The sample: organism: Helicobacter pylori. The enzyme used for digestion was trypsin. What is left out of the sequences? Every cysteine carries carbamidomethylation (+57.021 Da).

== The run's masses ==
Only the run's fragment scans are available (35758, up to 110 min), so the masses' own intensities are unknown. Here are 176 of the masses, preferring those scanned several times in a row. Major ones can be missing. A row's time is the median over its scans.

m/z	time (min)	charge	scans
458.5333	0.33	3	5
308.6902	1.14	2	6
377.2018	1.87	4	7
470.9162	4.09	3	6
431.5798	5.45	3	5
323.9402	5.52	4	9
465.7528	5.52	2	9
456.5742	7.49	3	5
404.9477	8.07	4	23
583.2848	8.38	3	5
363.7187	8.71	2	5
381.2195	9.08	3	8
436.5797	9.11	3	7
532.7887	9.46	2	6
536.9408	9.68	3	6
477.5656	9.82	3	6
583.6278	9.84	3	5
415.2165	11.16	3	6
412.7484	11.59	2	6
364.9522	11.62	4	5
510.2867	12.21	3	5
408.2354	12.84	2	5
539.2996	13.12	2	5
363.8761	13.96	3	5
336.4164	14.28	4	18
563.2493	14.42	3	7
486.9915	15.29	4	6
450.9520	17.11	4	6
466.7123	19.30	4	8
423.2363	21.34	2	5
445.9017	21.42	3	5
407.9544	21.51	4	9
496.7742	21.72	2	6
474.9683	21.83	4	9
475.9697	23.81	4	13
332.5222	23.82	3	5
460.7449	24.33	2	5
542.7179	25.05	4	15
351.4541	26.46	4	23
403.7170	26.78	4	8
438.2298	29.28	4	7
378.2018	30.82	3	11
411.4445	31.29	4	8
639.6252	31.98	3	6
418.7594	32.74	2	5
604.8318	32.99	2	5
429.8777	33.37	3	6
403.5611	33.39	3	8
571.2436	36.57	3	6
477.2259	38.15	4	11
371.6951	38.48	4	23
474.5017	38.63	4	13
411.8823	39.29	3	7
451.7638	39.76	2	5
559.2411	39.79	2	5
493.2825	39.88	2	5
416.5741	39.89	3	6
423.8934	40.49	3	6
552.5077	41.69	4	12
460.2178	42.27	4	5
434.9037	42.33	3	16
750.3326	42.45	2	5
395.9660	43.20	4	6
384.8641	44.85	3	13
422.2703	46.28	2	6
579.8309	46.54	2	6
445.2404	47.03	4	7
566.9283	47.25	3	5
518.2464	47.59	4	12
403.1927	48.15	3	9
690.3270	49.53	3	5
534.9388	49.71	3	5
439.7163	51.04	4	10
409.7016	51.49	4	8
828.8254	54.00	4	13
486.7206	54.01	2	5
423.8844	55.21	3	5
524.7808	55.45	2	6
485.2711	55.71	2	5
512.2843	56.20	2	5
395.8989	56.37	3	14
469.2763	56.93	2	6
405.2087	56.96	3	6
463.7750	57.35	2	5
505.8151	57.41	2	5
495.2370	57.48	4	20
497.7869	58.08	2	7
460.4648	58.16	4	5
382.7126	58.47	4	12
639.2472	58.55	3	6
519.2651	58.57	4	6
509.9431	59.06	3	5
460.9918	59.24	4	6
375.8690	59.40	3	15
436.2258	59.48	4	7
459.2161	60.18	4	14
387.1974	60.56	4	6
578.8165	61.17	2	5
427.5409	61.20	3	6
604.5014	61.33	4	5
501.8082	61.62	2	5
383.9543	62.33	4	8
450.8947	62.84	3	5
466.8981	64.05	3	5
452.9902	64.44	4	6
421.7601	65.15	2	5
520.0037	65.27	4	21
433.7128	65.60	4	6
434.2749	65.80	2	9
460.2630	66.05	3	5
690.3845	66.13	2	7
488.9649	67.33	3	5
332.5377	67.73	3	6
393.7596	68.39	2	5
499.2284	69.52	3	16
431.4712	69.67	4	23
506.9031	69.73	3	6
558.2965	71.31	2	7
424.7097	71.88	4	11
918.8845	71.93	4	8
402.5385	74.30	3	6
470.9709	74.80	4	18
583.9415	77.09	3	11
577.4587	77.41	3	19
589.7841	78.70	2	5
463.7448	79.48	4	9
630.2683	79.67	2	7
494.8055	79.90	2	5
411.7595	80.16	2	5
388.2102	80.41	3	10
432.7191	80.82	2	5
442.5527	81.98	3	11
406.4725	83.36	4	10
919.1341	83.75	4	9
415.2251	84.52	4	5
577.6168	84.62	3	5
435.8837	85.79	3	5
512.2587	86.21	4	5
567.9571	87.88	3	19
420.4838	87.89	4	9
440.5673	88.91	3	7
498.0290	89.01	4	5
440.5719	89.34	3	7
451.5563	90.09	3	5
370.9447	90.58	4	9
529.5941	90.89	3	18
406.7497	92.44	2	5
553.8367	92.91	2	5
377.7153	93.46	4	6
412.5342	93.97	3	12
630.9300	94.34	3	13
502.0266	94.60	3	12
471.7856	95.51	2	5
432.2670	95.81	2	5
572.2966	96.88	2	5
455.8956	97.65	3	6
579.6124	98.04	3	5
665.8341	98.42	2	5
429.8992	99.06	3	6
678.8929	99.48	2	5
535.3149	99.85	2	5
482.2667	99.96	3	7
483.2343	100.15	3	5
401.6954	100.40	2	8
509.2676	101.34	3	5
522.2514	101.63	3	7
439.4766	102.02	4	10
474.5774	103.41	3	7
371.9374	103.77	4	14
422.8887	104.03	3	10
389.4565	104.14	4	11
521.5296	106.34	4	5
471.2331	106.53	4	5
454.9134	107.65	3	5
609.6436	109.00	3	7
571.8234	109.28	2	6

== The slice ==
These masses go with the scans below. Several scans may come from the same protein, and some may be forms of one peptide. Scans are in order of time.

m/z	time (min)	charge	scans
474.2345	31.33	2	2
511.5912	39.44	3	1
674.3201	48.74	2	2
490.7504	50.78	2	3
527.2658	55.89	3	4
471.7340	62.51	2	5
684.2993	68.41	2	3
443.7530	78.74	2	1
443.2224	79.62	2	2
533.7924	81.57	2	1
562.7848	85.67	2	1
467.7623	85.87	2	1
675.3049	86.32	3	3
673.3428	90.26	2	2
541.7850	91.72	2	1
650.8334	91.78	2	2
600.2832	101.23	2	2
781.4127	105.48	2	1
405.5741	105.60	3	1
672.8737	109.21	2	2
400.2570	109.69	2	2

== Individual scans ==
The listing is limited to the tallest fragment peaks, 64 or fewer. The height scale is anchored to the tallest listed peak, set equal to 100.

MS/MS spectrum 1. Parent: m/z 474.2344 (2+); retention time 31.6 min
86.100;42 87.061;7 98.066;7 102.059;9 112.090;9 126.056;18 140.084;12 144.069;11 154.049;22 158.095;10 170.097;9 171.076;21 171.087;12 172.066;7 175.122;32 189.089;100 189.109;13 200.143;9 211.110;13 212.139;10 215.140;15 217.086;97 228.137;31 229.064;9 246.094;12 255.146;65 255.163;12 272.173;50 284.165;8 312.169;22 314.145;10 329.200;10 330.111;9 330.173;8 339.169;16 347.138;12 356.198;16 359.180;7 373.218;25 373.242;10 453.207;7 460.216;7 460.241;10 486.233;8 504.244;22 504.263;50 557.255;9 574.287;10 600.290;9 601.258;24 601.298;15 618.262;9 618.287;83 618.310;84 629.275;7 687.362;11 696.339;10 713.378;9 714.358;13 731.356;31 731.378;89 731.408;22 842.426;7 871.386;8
Call: SELNMTPR
How sure: very strong, 99%
Assigned peaks: 175.122 = y1 | 272.173 = y2 | 373.218 = y3 | 504.263 = y4 | 618.310 = y5 | 731.378 = y6 | 217.086 = b2 | 330.173 = b3 | 158.095 = y1-NH3 | 255.146 = y2-NH3 | 356.198 = y3-NH3 | 600.290 = y5-H2O | 713.378 = y6-H2O | 714.358 = y6-NH3 | 842.426 = y7-H2O | 189.089 = a2 | 200.143 = int(LN-CO) | 228.137 = int(LN) | 246.094 = int(NM) | 347.138 = int(NMT) | 359.180 = int(LNM)

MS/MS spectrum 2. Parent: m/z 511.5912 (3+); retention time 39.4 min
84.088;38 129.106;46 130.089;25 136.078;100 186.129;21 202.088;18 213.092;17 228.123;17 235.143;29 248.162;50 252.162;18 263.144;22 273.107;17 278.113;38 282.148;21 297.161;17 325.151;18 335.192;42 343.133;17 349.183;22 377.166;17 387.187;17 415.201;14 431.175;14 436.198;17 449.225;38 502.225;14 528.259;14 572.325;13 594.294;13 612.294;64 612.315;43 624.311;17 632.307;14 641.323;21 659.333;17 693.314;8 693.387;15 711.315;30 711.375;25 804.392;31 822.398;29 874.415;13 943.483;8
Call: GKLESGSYVYNSTK
How sure: strong, 90%
Assigned peaks: 248.162 = y2 | 335.192 = y3 | 612.294 = y5 | 711.375 = y6 | 874.415 = y7 | 659.333 = b7 | 822.398 = b8 | 594.294 = y5-H2O | 641.323 = b7-H2O | 804.392 = b8-H2O | 387.187 = int(LESG) | 136.078 = imm. Y

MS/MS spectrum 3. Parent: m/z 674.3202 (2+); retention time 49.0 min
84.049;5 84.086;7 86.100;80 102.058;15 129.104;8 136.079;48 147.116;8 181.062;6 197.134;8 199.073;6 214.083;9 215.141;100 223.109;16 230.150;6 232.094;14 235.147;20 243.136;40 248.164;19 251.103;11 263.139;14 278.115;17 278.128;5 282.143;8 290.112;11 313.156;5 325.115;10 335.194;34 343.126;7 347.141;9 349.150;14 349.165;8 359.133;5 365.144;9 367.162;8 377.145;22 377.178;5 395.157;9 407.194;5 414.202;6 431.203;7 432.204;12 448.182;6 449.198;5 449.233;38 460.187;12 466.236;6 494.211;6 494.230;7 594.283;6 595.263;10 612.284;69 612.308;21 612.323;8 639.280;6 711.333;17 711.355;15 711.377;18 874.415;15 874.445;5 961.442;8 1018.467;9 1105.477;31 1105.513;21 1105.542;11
Relative to scan 2, the neutral mass is about 185.13 Da lighter. The peaks in common include that scan's y2, y3, y5 and y6.
Call: LESGSYVYNSTK
How sure: very strong, 99%
Assigned peaks: 147.116 = y1 | 248.164 = y2 | 335.194 = y3 | 449.233 = y4 | 612.308 = y5 | 711.377 = y6 | 874.445 = y7 | 1018.467 = y9 | 1105.513 = y10 | 243.136 = b2 | 129.104 = y1-H2O | 230.150 = y2-H2O | 432.204 = y4-NH3 | 594.283 = y5-H2O | 595.263 = y5-NH3 | 215.141 = a2 | 214.083 = int(SGS-H2O) | 232.094 = int(SGS) | 407.194 = int(GSYV) | 86.100 = imm. L/I | 136.079 = imm. Y

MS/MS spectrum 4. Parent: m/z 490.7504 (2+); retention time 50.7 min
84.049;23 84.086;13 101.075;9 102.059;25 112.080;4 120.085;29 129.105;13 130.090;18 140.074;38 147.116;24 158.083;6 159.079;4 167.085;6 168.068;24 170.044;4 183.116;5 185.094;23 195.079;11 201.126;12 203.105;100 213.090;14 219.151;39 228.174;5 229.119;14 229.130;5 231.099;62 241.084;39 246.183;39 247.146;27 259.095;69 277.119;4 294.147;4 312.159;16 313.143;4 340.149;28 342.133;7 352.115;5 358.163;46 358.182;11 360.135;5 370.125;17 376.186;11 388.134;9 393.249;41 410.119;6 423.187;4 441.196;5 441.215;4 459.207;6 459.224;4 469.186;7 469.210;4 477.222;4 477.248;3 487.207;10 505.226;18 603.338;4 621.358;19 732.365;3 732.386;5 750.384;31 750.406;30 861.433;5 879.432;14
Call: TEEEVFVK
How sure: very strong, 99%
Assigned peaks: 147.116 = y1 | 246.183 = y2 | 393.249 = y3 | 621.358 = y5 | 750.406 = y6 | 879.432 = y7 | 231.099 = b2 | 360.135 = b3 | 732.386 = y6-H2O | 861.433 = y7-H2O | 213.090 = b2-H2O | 342.133 = b3-H2O | 203.105 = a2 | 340.149 = int(EEV-H2O) | 358.163 = int(EEV) | 370.125 = int(EEE-H2O) | 376.186 = int(EVF) | 388.134 = int(EEE) | 487.207 = int(EEEV) | 505.226 = int(EEVF)

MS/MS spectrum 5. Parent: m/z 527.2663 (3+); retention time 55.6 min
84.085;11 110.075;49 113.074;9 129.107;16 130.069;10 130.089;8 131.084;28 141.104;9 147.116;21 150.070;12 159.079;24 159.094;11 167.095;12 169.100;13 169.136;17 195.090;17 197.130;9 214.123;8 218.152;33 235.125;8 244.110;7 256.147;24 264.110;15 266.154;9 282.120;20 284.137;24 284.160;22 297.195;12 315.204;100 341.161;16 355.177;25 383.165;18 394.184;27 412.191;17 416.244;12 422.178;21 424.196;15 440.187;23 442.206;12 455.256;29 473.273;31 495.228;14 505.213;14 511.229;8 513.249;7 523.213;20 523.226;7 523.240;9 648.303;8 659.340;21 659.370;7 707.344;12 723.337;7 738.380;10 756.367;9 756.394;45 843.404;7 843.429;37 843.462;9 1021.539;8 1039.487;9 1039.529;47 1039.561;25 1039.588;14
Call: TGTSGHPVSPWGTPAK
How sure: very strong, 99%
Assigned peaks: 147.116 = y1 | 218.152 = y2 | 315.204 = y3 | 416.244 = y4 | 473.273 = y5 | 659.340 = y6 | 756.394 = y7 | 843.429 = y8 | 1039.561 = y10 | 159.079 = b2 | 297.195 = y3-H2O | 455.256 = y5-H2O | 738.380 = y7-H2O | 1021.539 = y10-H2O | 523.226 = b6-H2O | 264.110 = int(SGH-H2O) | 282.120 = int(SGH) | 284.160 = int(PVS) | 341.161 = int(PWG) | 159.094 = imm. W

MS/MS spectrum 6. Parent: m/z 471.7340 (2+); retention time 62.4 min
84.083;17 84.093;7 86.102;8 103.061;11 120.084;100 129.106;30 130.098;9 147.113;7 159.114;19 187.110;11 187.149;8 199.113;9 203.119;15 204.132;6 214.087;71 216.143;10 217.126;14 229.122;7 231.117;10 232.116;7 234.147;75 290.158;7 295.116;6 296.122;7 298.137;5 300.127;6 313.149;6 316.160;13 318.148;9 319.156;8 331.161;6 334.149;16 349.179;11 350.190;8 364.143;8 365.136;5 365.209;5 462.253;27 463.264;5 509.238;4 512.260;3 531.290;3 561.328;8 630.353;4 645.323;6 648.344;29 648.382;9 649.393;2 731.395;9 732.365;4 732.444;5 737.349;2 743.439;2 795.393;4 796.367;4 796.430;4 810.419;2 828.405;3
Call: FM(ox)SVLDSK
How sure: very strong, 99%
Assigned peaks: 147.113 = y1 | 234.147 = y2 | 349.179 = y3 | 462.253 = y4 | 561.328 = y5 | 648.344 = y6 | 795.393 = y7 | 295.116 = b2 | 796.367 = b7 | 331.161 = y3-H2O | 630.353 = y6-H2O | 731.395 = y7-CH4SO | 318.148 = b3-CH4SO | 732.365 = b7-CH4SO | 84.083 = imm. K-NH3 | 120.084 = imm. F

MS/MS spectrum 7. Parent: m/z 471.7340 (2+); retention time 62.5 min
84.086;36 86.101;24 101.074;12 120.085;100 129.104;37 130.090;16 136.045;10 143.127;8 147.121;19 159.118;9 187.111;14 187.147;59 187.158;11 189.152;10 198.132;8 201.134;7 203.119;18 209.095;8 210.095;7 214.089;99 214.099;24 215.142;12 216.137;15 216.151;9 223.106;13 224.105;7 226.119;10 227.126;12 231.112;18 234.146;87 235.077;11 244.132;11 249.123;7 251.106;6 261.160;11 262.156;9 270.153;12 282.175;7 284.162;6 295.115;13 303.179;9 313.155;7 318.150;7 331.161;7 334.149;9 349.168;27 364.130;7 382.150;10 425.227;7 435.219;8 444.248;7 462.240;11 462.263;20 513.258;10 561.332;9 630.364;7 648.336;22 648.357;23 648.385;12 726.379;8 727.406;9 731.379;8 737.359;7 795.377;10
The same precursor as scan 6 and at about the same time. Shared peaks include that scan's b2, y2, y4, y5, y6 and y7.
Call: FM(ox)SVLDSK
How sure: very strong, 99%
Assigned peaks: 234.146 = y2 | 349.168 = y3 | 462.263 = y4 | 561.332 = y5 | 648.357 = y6 | 795.377 = y7 | 295.115 = b2 | 382.150 = b3 | 129.104 = y1-H2O | 216.137 = y2-H2O | 331.161 = y3-H2O | 444.248 = y4-H2O | 630.364 = y6-H2O | 318.150 = b3-CH4SO | 364.130 = b3-H2O | 334.149 = int(M(ox)SV)

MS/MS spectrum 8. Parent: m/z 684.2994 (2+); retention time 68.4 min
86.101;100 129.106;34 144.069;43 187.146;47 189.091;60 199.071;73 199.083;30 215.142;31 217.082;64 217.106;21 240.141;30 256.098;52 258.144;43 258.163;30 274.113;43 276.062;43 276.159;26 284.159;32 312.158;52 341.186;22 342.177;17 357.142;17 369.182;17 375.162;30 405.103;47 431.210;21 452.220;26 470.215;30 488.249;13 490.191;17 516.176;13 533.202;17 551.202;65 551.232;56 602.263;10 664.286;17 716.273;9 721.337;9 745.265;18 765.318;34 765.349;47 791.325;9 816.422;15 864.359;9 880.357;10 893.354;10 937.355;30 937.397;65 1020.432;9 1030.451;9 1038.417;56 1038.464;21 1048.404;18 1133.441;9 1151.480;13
Call: DTLTGDTLCDEK
How sure: very strong, 99%
Assigned peaks: 276.159 = y2 | 551.202 = y4 | 664.286 = y5 | 765.349 = y6 | 880.357 = y7 | 937.397 = y8 | 217.082 = b2 | 431.210 = b4 | 258.144 = y2-H2O | 533.202 = y4-H2O | 1020.432 = y9-H2O | 199.071 = b2-H2O | 312.158 = b3-H2O | 405.103 = int(CDE) | 490.191 = int(DTLC)

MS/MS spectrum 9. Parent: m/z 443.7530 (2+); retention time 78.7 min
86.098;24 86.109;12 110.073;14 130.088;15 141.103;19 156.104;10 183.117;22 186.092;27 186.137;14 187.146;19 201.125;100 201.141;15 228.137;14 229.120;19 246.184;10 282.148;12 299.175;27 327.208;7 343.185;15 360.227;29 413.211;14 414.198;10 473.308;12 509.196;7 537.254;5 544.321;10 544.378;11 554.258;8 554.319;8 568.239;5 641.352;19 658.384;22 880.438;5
Call: DLNALNVK
How sure: strong, 95%
Assigned peaks: 246.184 = y2 | 360.227 = y3 | 473.308 = y4 | 658.384 = y6 | 229.120 = b2 | 414.198 = b4 | 130.088 = y1-NH3 | 641.352 = y6-NH3 | 201.125 = a2 | 228.137 = int(LN) | 299.175 = int(LNA) | 86.098 = imm. L/I

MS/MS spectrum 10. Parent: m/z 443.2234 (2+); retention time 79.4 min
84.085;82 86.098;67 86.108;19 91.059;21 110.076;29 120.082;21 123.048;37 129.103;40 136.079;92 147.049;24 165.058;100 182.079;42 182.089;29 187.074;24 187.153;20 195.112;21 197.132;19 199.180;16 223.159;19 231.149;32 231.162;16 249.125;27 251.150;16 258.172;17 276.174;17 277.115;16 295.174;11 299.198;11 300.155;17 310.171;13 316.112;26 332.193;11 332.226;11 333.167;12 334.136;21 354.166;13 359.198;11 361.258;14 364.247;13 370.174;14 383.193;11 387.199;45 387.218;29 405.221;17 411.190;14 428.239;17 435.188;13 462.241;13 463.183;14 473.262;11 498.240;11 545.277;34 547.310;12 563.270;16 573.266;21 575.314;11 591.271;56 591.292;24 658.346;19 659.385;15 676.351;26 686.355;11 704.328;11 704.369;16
Call: KFEGEIY
How sure: strong, 95%
Assigned peaks: 182.079 = y1 | 295.174 = y2 | 276.174 = b2 | 405.221 = b3 | 462.241 = b4 | 591.271 = b5 | 704.369 = b6 | 387.199 = b3-H2O | 573.266 = b5-H2O | 686.355 = b6-H2O | 86.098 = imm. L/I | 120.082 = imm. F | 136.079 = imm. Y

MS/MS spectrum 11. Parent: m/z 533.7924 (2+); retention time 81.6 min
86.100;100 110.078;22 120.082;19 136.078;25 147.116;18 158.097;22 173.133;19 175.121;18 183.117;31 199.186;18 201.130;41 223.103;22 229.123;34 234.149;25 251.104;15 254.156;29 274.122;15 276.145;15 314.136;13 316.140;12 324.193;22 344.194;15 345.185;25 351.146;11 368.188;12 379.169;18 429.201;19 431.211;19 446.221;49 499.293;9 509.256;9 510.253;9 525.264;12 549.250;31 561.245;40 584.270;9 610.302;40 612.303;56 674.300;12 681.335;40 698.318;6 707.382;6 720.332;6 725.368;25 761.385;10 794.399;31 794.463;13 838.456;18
Call: EVLLSYQSK
How sure: very strong, 98%
Assigned peaks: 147.116 = y1 | 234.149 = y2 | 525.264 = y4 | 612.303 = y5 | 838.456 = y7 | 229.123 = b2 | 344.194 = y3-H2O | 345.185 = y3-NH3 | 707.382 = y6-H2O | 324.193 = b3-H2O | 136.078 = imm. Y

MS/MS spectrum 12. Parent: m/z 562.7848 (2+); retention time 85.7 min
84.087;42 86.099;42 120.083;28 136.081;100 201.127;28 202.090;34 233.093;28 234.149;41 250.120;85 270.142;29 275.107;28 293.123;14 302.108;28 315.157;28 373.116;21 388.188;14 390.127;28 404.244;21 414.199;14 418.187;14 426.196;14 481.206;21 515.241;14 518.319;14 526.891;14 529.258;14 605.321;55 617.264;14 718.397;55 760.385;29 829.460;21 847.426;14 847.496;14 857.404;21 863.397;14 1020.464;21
Call: NYELSNLGSK
How sure: strong, 90%
Assigned peaks: 234.149 = y2 | 404.244 = y4 | 605.321 = y6 | 718.397 = y7 | 390.127 = b3-NH3 | 250.120 = a2 | 86.099 = imm. L/I

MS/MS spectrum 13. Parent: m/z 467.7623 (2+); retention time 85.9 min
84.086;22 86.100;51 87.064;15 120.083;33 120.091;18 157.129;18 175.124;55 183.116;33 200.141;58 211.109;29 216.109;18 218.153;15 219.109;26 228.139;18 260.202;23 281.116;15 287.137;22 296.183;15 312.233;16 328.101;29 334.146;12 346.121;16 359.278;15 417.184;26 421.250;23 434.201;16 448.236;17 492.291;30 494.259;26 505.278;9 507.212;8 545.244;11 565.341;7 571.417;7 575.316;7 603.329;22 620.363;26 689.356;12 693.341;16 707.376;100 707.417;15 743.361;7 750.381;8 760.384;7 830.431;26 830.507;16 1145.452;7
Call: NLSQAFVR
How sure: very strong, 98%
Assigned peaks: 421.250 = y3 | 492.291 = y4 | 620.363 = y5 | 707.376 = y6 | 228.139 = b2 | 760.384 = b7 | 603.329 = y5-NH3 | 689.356 = y6-H2O | 211.109 = b2-NH3 | 743.361 = b7-NH3 | 200.141 = a2 | 434.201 = int(SQAF) | 120.083 = imm. F

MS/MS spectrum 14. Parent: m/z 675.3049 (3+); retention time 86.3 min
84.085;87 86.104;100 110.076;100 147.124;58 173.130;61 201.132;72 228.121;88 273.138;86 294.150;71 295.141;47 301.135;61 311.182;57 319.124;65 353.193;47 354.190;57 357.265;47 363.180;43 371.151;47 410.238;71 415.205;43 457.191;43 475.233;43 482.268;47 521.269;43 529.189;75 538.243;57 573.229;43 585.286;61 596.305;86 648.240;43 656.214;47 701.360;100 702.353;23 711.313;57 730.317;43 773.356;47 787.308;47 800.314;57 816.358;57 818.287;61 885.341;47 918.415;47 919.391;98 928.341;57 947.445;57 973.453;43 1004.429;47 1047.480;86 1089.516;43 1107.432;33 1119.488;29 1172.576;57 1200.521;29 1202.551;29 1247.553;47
Call: none found

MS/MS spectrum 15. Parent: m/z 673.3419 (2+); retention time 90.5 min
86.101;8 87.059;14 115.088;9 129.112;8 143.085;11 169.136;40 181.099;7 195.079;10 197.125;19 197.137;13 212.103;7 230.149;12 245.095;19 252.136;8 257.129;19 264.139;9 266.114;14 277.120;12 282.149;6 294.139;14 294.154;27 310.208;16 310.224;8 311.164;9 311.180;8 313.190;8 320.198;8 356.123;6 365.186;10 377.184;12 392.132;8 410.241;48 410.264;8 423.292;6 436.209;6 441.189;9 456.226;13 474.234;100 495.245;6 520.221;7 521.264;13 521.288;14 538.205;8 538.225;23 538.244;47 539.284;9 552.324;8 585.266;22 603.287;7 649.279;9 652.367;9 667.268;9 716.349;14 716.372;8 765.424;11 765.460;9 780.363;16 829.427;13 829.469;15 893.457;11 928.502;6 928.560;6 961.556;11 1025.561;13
Call: AANPVLLEPM(ox)M(ox)K
How sure: very strong, 99%
Assigned peaks: 294.154 = y2 | 441.189 = y3 | 538.244 = y4 | 667.268 = y5 | 780.363 = y6 | 893.457 = y7 | 143.085 = b2 | 257.129 = b3 | 277.120 = y2-NH3 | 603.287 = y5-CH4SO | 649.279 = y5-H2O | 716.372 = y6-CH4SO | 115.088 = a2

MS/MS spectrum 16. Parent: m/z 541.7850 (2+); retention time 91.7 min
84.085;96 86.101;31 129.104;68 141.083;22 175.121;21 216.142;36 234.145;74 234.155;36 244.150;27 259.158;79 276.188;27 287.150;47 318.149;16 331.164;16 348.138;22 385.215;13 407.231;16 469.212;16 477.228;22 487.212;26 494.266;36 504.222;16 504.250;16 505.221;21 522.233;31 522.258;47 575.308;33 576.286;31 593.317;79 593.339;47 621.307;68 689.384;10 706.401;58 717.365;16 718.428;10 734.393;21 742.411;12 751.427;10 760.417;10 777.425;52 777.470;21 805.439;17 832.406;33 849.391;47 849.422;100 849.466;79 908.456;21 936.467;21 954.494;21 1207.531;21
Call: RFMSVLDSK
How sure: strong, 95%
Assigned peaks: 234.145 = y2 | 522.258 = b4 | 621.307 = b5 | 734.393 = b6 | 849.422 = b7 | 936.467 = b8 | 331.164 = y3-H2O | 908.456 = y8-H2O | 287.150 = b2-NH3 | 505.221 = b4-NH3 | 717.365 = b6-NH3 | 832.406 = b7-NH3 | 593.317 = a5 | 706.401 = a6 | 318.149 = int(MSV)

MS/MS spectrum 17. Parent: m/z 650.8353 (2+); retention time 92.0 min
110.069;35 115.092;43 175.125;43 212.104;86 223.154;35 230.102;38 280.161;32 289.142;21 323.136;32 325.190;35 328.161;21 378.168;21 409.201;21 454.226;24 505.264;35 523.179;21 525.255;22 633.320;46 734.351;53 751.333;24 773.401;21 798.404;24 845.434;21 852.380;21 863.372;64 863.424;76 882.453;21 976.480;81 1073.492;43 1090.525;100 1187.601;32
Call: IPNLETQQAMR
How sure: weak, 50%
Alternatives: IPNIETQQAMR (weak, 50%)
These differ only by I and L, which have the same mass.
Assigned peaks under the best match: 505.264 = y4 | 633.320 = y5 | 734.351 = y6 | 863.424 = y7 | 976.480 = y8 | 1090.525 = y9 | 1187.601 = y10 | 325.190 = b3 | 1073.492 = y9-NH3

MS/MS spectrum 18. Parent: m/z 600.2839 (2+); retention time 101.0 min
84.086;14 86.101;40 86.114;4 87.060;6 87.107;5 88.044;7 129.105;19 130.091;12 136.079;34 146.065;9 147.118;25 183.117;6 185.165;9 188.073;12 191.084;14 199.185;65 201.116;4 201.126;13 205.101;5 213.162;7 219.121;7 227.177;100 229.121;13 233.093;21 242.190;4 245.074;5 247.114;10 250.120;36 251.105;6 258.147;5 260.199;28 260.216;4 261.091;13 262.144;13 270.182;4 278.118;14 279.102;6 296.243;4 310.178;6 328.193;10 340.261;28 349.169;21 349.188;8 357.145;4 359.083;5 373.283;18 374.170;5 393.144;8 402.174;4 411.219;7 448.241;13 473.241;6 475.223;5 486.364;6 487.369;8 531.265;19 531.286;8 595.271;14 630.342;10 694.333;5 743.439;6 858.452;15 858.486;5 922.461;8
Call: NYDLVM(ox)VSDK
How sure: very strong, 99%
Assigned peaks: 262.144 = y2 | 349.169 = y3 | 448.241 = y4 | 595.271 = y5 | 694.333 = y6 | 922.461 = y8 | 278.118 = b2 | 393.144 = b3 | 261.091 = b2-NH3 | 250.120 = a2

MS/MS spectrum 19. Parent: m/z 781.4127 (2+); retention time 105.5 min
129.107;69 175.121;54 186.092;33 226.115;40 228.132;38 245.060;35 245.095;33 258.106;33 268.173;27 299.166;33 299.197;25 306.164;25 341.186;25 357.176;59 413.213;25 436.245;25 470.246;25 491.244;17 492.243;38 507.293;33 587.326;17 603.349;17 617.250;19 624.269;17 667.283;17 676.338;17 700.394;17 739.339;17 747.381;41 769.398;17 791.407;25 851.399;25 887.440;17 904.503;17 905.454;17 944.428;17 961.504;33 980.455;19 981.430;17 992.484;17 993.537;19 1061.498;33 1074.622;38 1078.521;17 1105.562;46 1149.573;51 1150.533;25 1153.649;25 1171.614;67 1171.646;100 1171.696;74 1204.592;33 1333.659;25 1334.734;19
Call: M(ox)DKPLGISTVETVR
How sure: strong, 90%
Assigned peaks: 175.121 = y1 | 603.349 = y5 | 904.503 = y8 | 1074.622 = y10 | 1171.646 = y11 | 1153.649 = y11-H2O | 245.060 = b2-H2O

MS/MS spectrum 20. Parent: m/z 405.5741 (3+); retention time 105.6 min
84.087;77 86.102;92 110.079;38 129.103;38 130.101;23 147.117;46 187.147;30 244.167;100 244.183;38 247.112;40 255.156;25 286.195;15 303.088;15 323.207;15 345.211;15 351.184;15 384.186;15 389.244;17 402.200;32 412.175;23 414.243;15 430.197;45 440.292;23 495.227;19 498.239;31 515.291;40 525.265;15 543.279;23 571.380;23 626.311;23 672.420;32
Call: KGDEITLLTPK
How sure: moderate, 70%
Alternatives: KGDEITILTPK (very weak, 30%)
These differ only by I and L, which have the same mass.
Assigned peaks under the best match: 244.167 = y2 | 345.211 = y3 | 571.380 = y5 | 286.195 = y5++ | 672.420 = y6 | 515.291 = y9++ | 430.197 = b4 | 543.279 = b5 | 129.103 = y1-H2O | 440.292 = y4-H2O | 412.175 = b4-H2O | 525.265 = b5-H2O | 626.311 = b6-H2O | 402.200 = a4

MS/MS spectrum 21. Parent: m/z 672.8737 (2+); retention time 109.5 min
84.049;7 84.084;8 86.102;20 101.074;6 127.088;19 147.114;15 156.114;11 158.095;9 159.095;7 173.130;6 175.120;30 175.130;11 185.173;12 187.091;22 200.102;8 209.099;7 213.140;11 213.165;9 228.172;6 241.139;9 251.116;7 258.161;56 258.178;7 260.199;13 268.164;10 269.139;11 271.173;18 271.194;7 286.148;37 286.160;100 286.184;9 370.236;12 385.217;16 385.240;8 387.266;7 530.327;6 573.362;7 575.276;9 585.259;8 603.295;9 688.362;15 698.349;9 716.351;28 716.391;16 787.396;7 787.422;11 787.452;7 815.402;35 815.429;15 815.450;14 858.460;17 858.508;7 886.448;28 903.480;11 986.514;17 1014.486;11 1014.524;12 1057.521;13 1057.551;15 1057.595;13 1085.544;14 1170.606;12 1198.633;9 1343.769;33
Call: ERTESLVAQALK
How sure: very strong, 99%
Assigned peaks: 147.114 = y1 | 260.199 = y2 | 530.327 = y5 | 286.148 = b2 | 716.351 = b6 | 815.429 = b7 | 886.448 = b8 | 1014.524 = b9 | 1085.544 = b10 | 1198.633 = b11 | 585.259 = b5-H2O | 698.349 = b6-H2O | 258.161 = a2 | 688.362 = a6 | 787.422 = a7 | 858.460 = a8 | 986.514 = a9 | 1057.551 = a10

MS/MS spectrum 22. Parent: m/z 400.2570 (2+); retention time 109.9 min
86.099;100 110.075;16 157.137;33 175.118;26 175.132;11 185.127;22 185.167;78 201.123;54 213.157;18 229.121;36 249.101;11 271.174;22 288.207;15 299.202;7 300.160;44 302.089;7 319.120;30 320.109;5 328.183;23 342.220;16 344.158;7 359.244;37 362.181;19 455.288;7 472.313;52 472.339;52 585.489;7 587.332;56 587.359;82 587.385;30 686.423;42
Call: LVDIAIR
How sure: very strong, 99%
Assigned peaks: 175.118 = y1 | 288.207 = y2 | 359.244 = y3 | 587.359 = y5 | 686.423 = y6 | 213.157 = b2 | 328.183 = b3 | 271.174 = y2-NH3 | 342.220 = y3-NH3 | 185.167 = a2 | 185.127 = int(IA) | 201.123 = int(DI-CO) | 229.121 = int(DI) | 86.099 = imm. L/I

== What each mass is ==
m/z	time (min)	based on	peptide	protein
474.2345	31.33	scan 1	SELNMTPR	a variant or close relative of hslU
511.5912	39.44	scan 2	GKLESGSYVYNSTK	fusA
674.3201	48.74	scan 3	LESGSYVYNSTK	fusA
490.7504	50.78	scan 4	TEEEVFVK	fusA
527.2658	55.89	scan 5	TGTSGHPVSPWGTPAK	rplB
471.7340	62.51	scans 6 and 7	FM(ox)SVLDSK	rplB
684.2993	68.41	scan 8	DTLTGDTLCDEK	fusA
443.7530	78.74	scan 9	DLNALNVK	cysS
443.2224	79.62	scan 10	KFEGEIY	tuf
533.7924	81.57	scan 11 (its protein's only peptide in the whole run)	EVLLSYQSK	hemH (rests on one peptide)
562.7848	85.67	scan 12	NYELSNLGSK	Pseudouridine synthase (A0ABD7CCW5)
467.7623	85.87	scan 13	NLSQAFVR	M23 family metallopeptidase (A0AAE7DU62)
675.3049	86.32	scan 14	unknown	-
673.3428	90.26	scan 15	AANPVLLEPM(ox)M(ox)K	fusA
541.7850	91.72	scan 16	RFMSVLDSK	rplB
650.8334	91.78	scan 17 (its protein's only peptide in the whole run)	IPNLETQQAMR (I or L uncertain)	Uncharacterized protein (A0ABD6QXL6) (rests on one peptide)
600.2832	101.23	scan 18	NYDLVM(ox)VSDK	Chemotaxis protein CheY (A0A1A9HAR0)
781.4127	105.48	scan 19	M(ox)DKPLGISTVETVR	Chemotaxis protein CheY (A0A1A9HAR0)
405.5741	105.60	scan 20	KGDEITLLTPK (I or L uncertain)	Pseudouridine synthase (A0ABD7CCW5)
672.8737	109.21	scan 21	ERTESLVAQALK	rpoZ
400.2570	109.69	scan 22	LVDIAIR	rpoZ

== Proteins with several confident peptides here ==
- Scans 2, 3, 4, 8 and 15: 5 peptides of Elongation factor G (fusA, P56002). These scans cover residues 295-302, 333-346, 382-393 and 595-606 of its 692 residues.
- Scans 5, 6, 7 and 16: 3 peptides of Large ribosomal subunit protein uL2 (rplB, P56030). These scans cover residues 14-22 and 240-255 of its 276 residues.
- Scans 12 and 20: 2 peptides of Pseudouridine synthase (HGK51_03645, A0ABD7CCW5). These scans cover residues 54-64 and 117-126 of its 327 residues.
- Scans 18 and 19: 2 peptides of Chemotaxis protein CheY (AA973_01960, A0A1A9HAR0). These scans cover residues 44-53 and 195-208 of its 223 residues.
- Scans 21 and 22: 2 peptides of DNA-directed RNA polymerase subunit omega (rpoZ, P60325). These scans cover residues 4-15 and 52-58 of its 74 residues.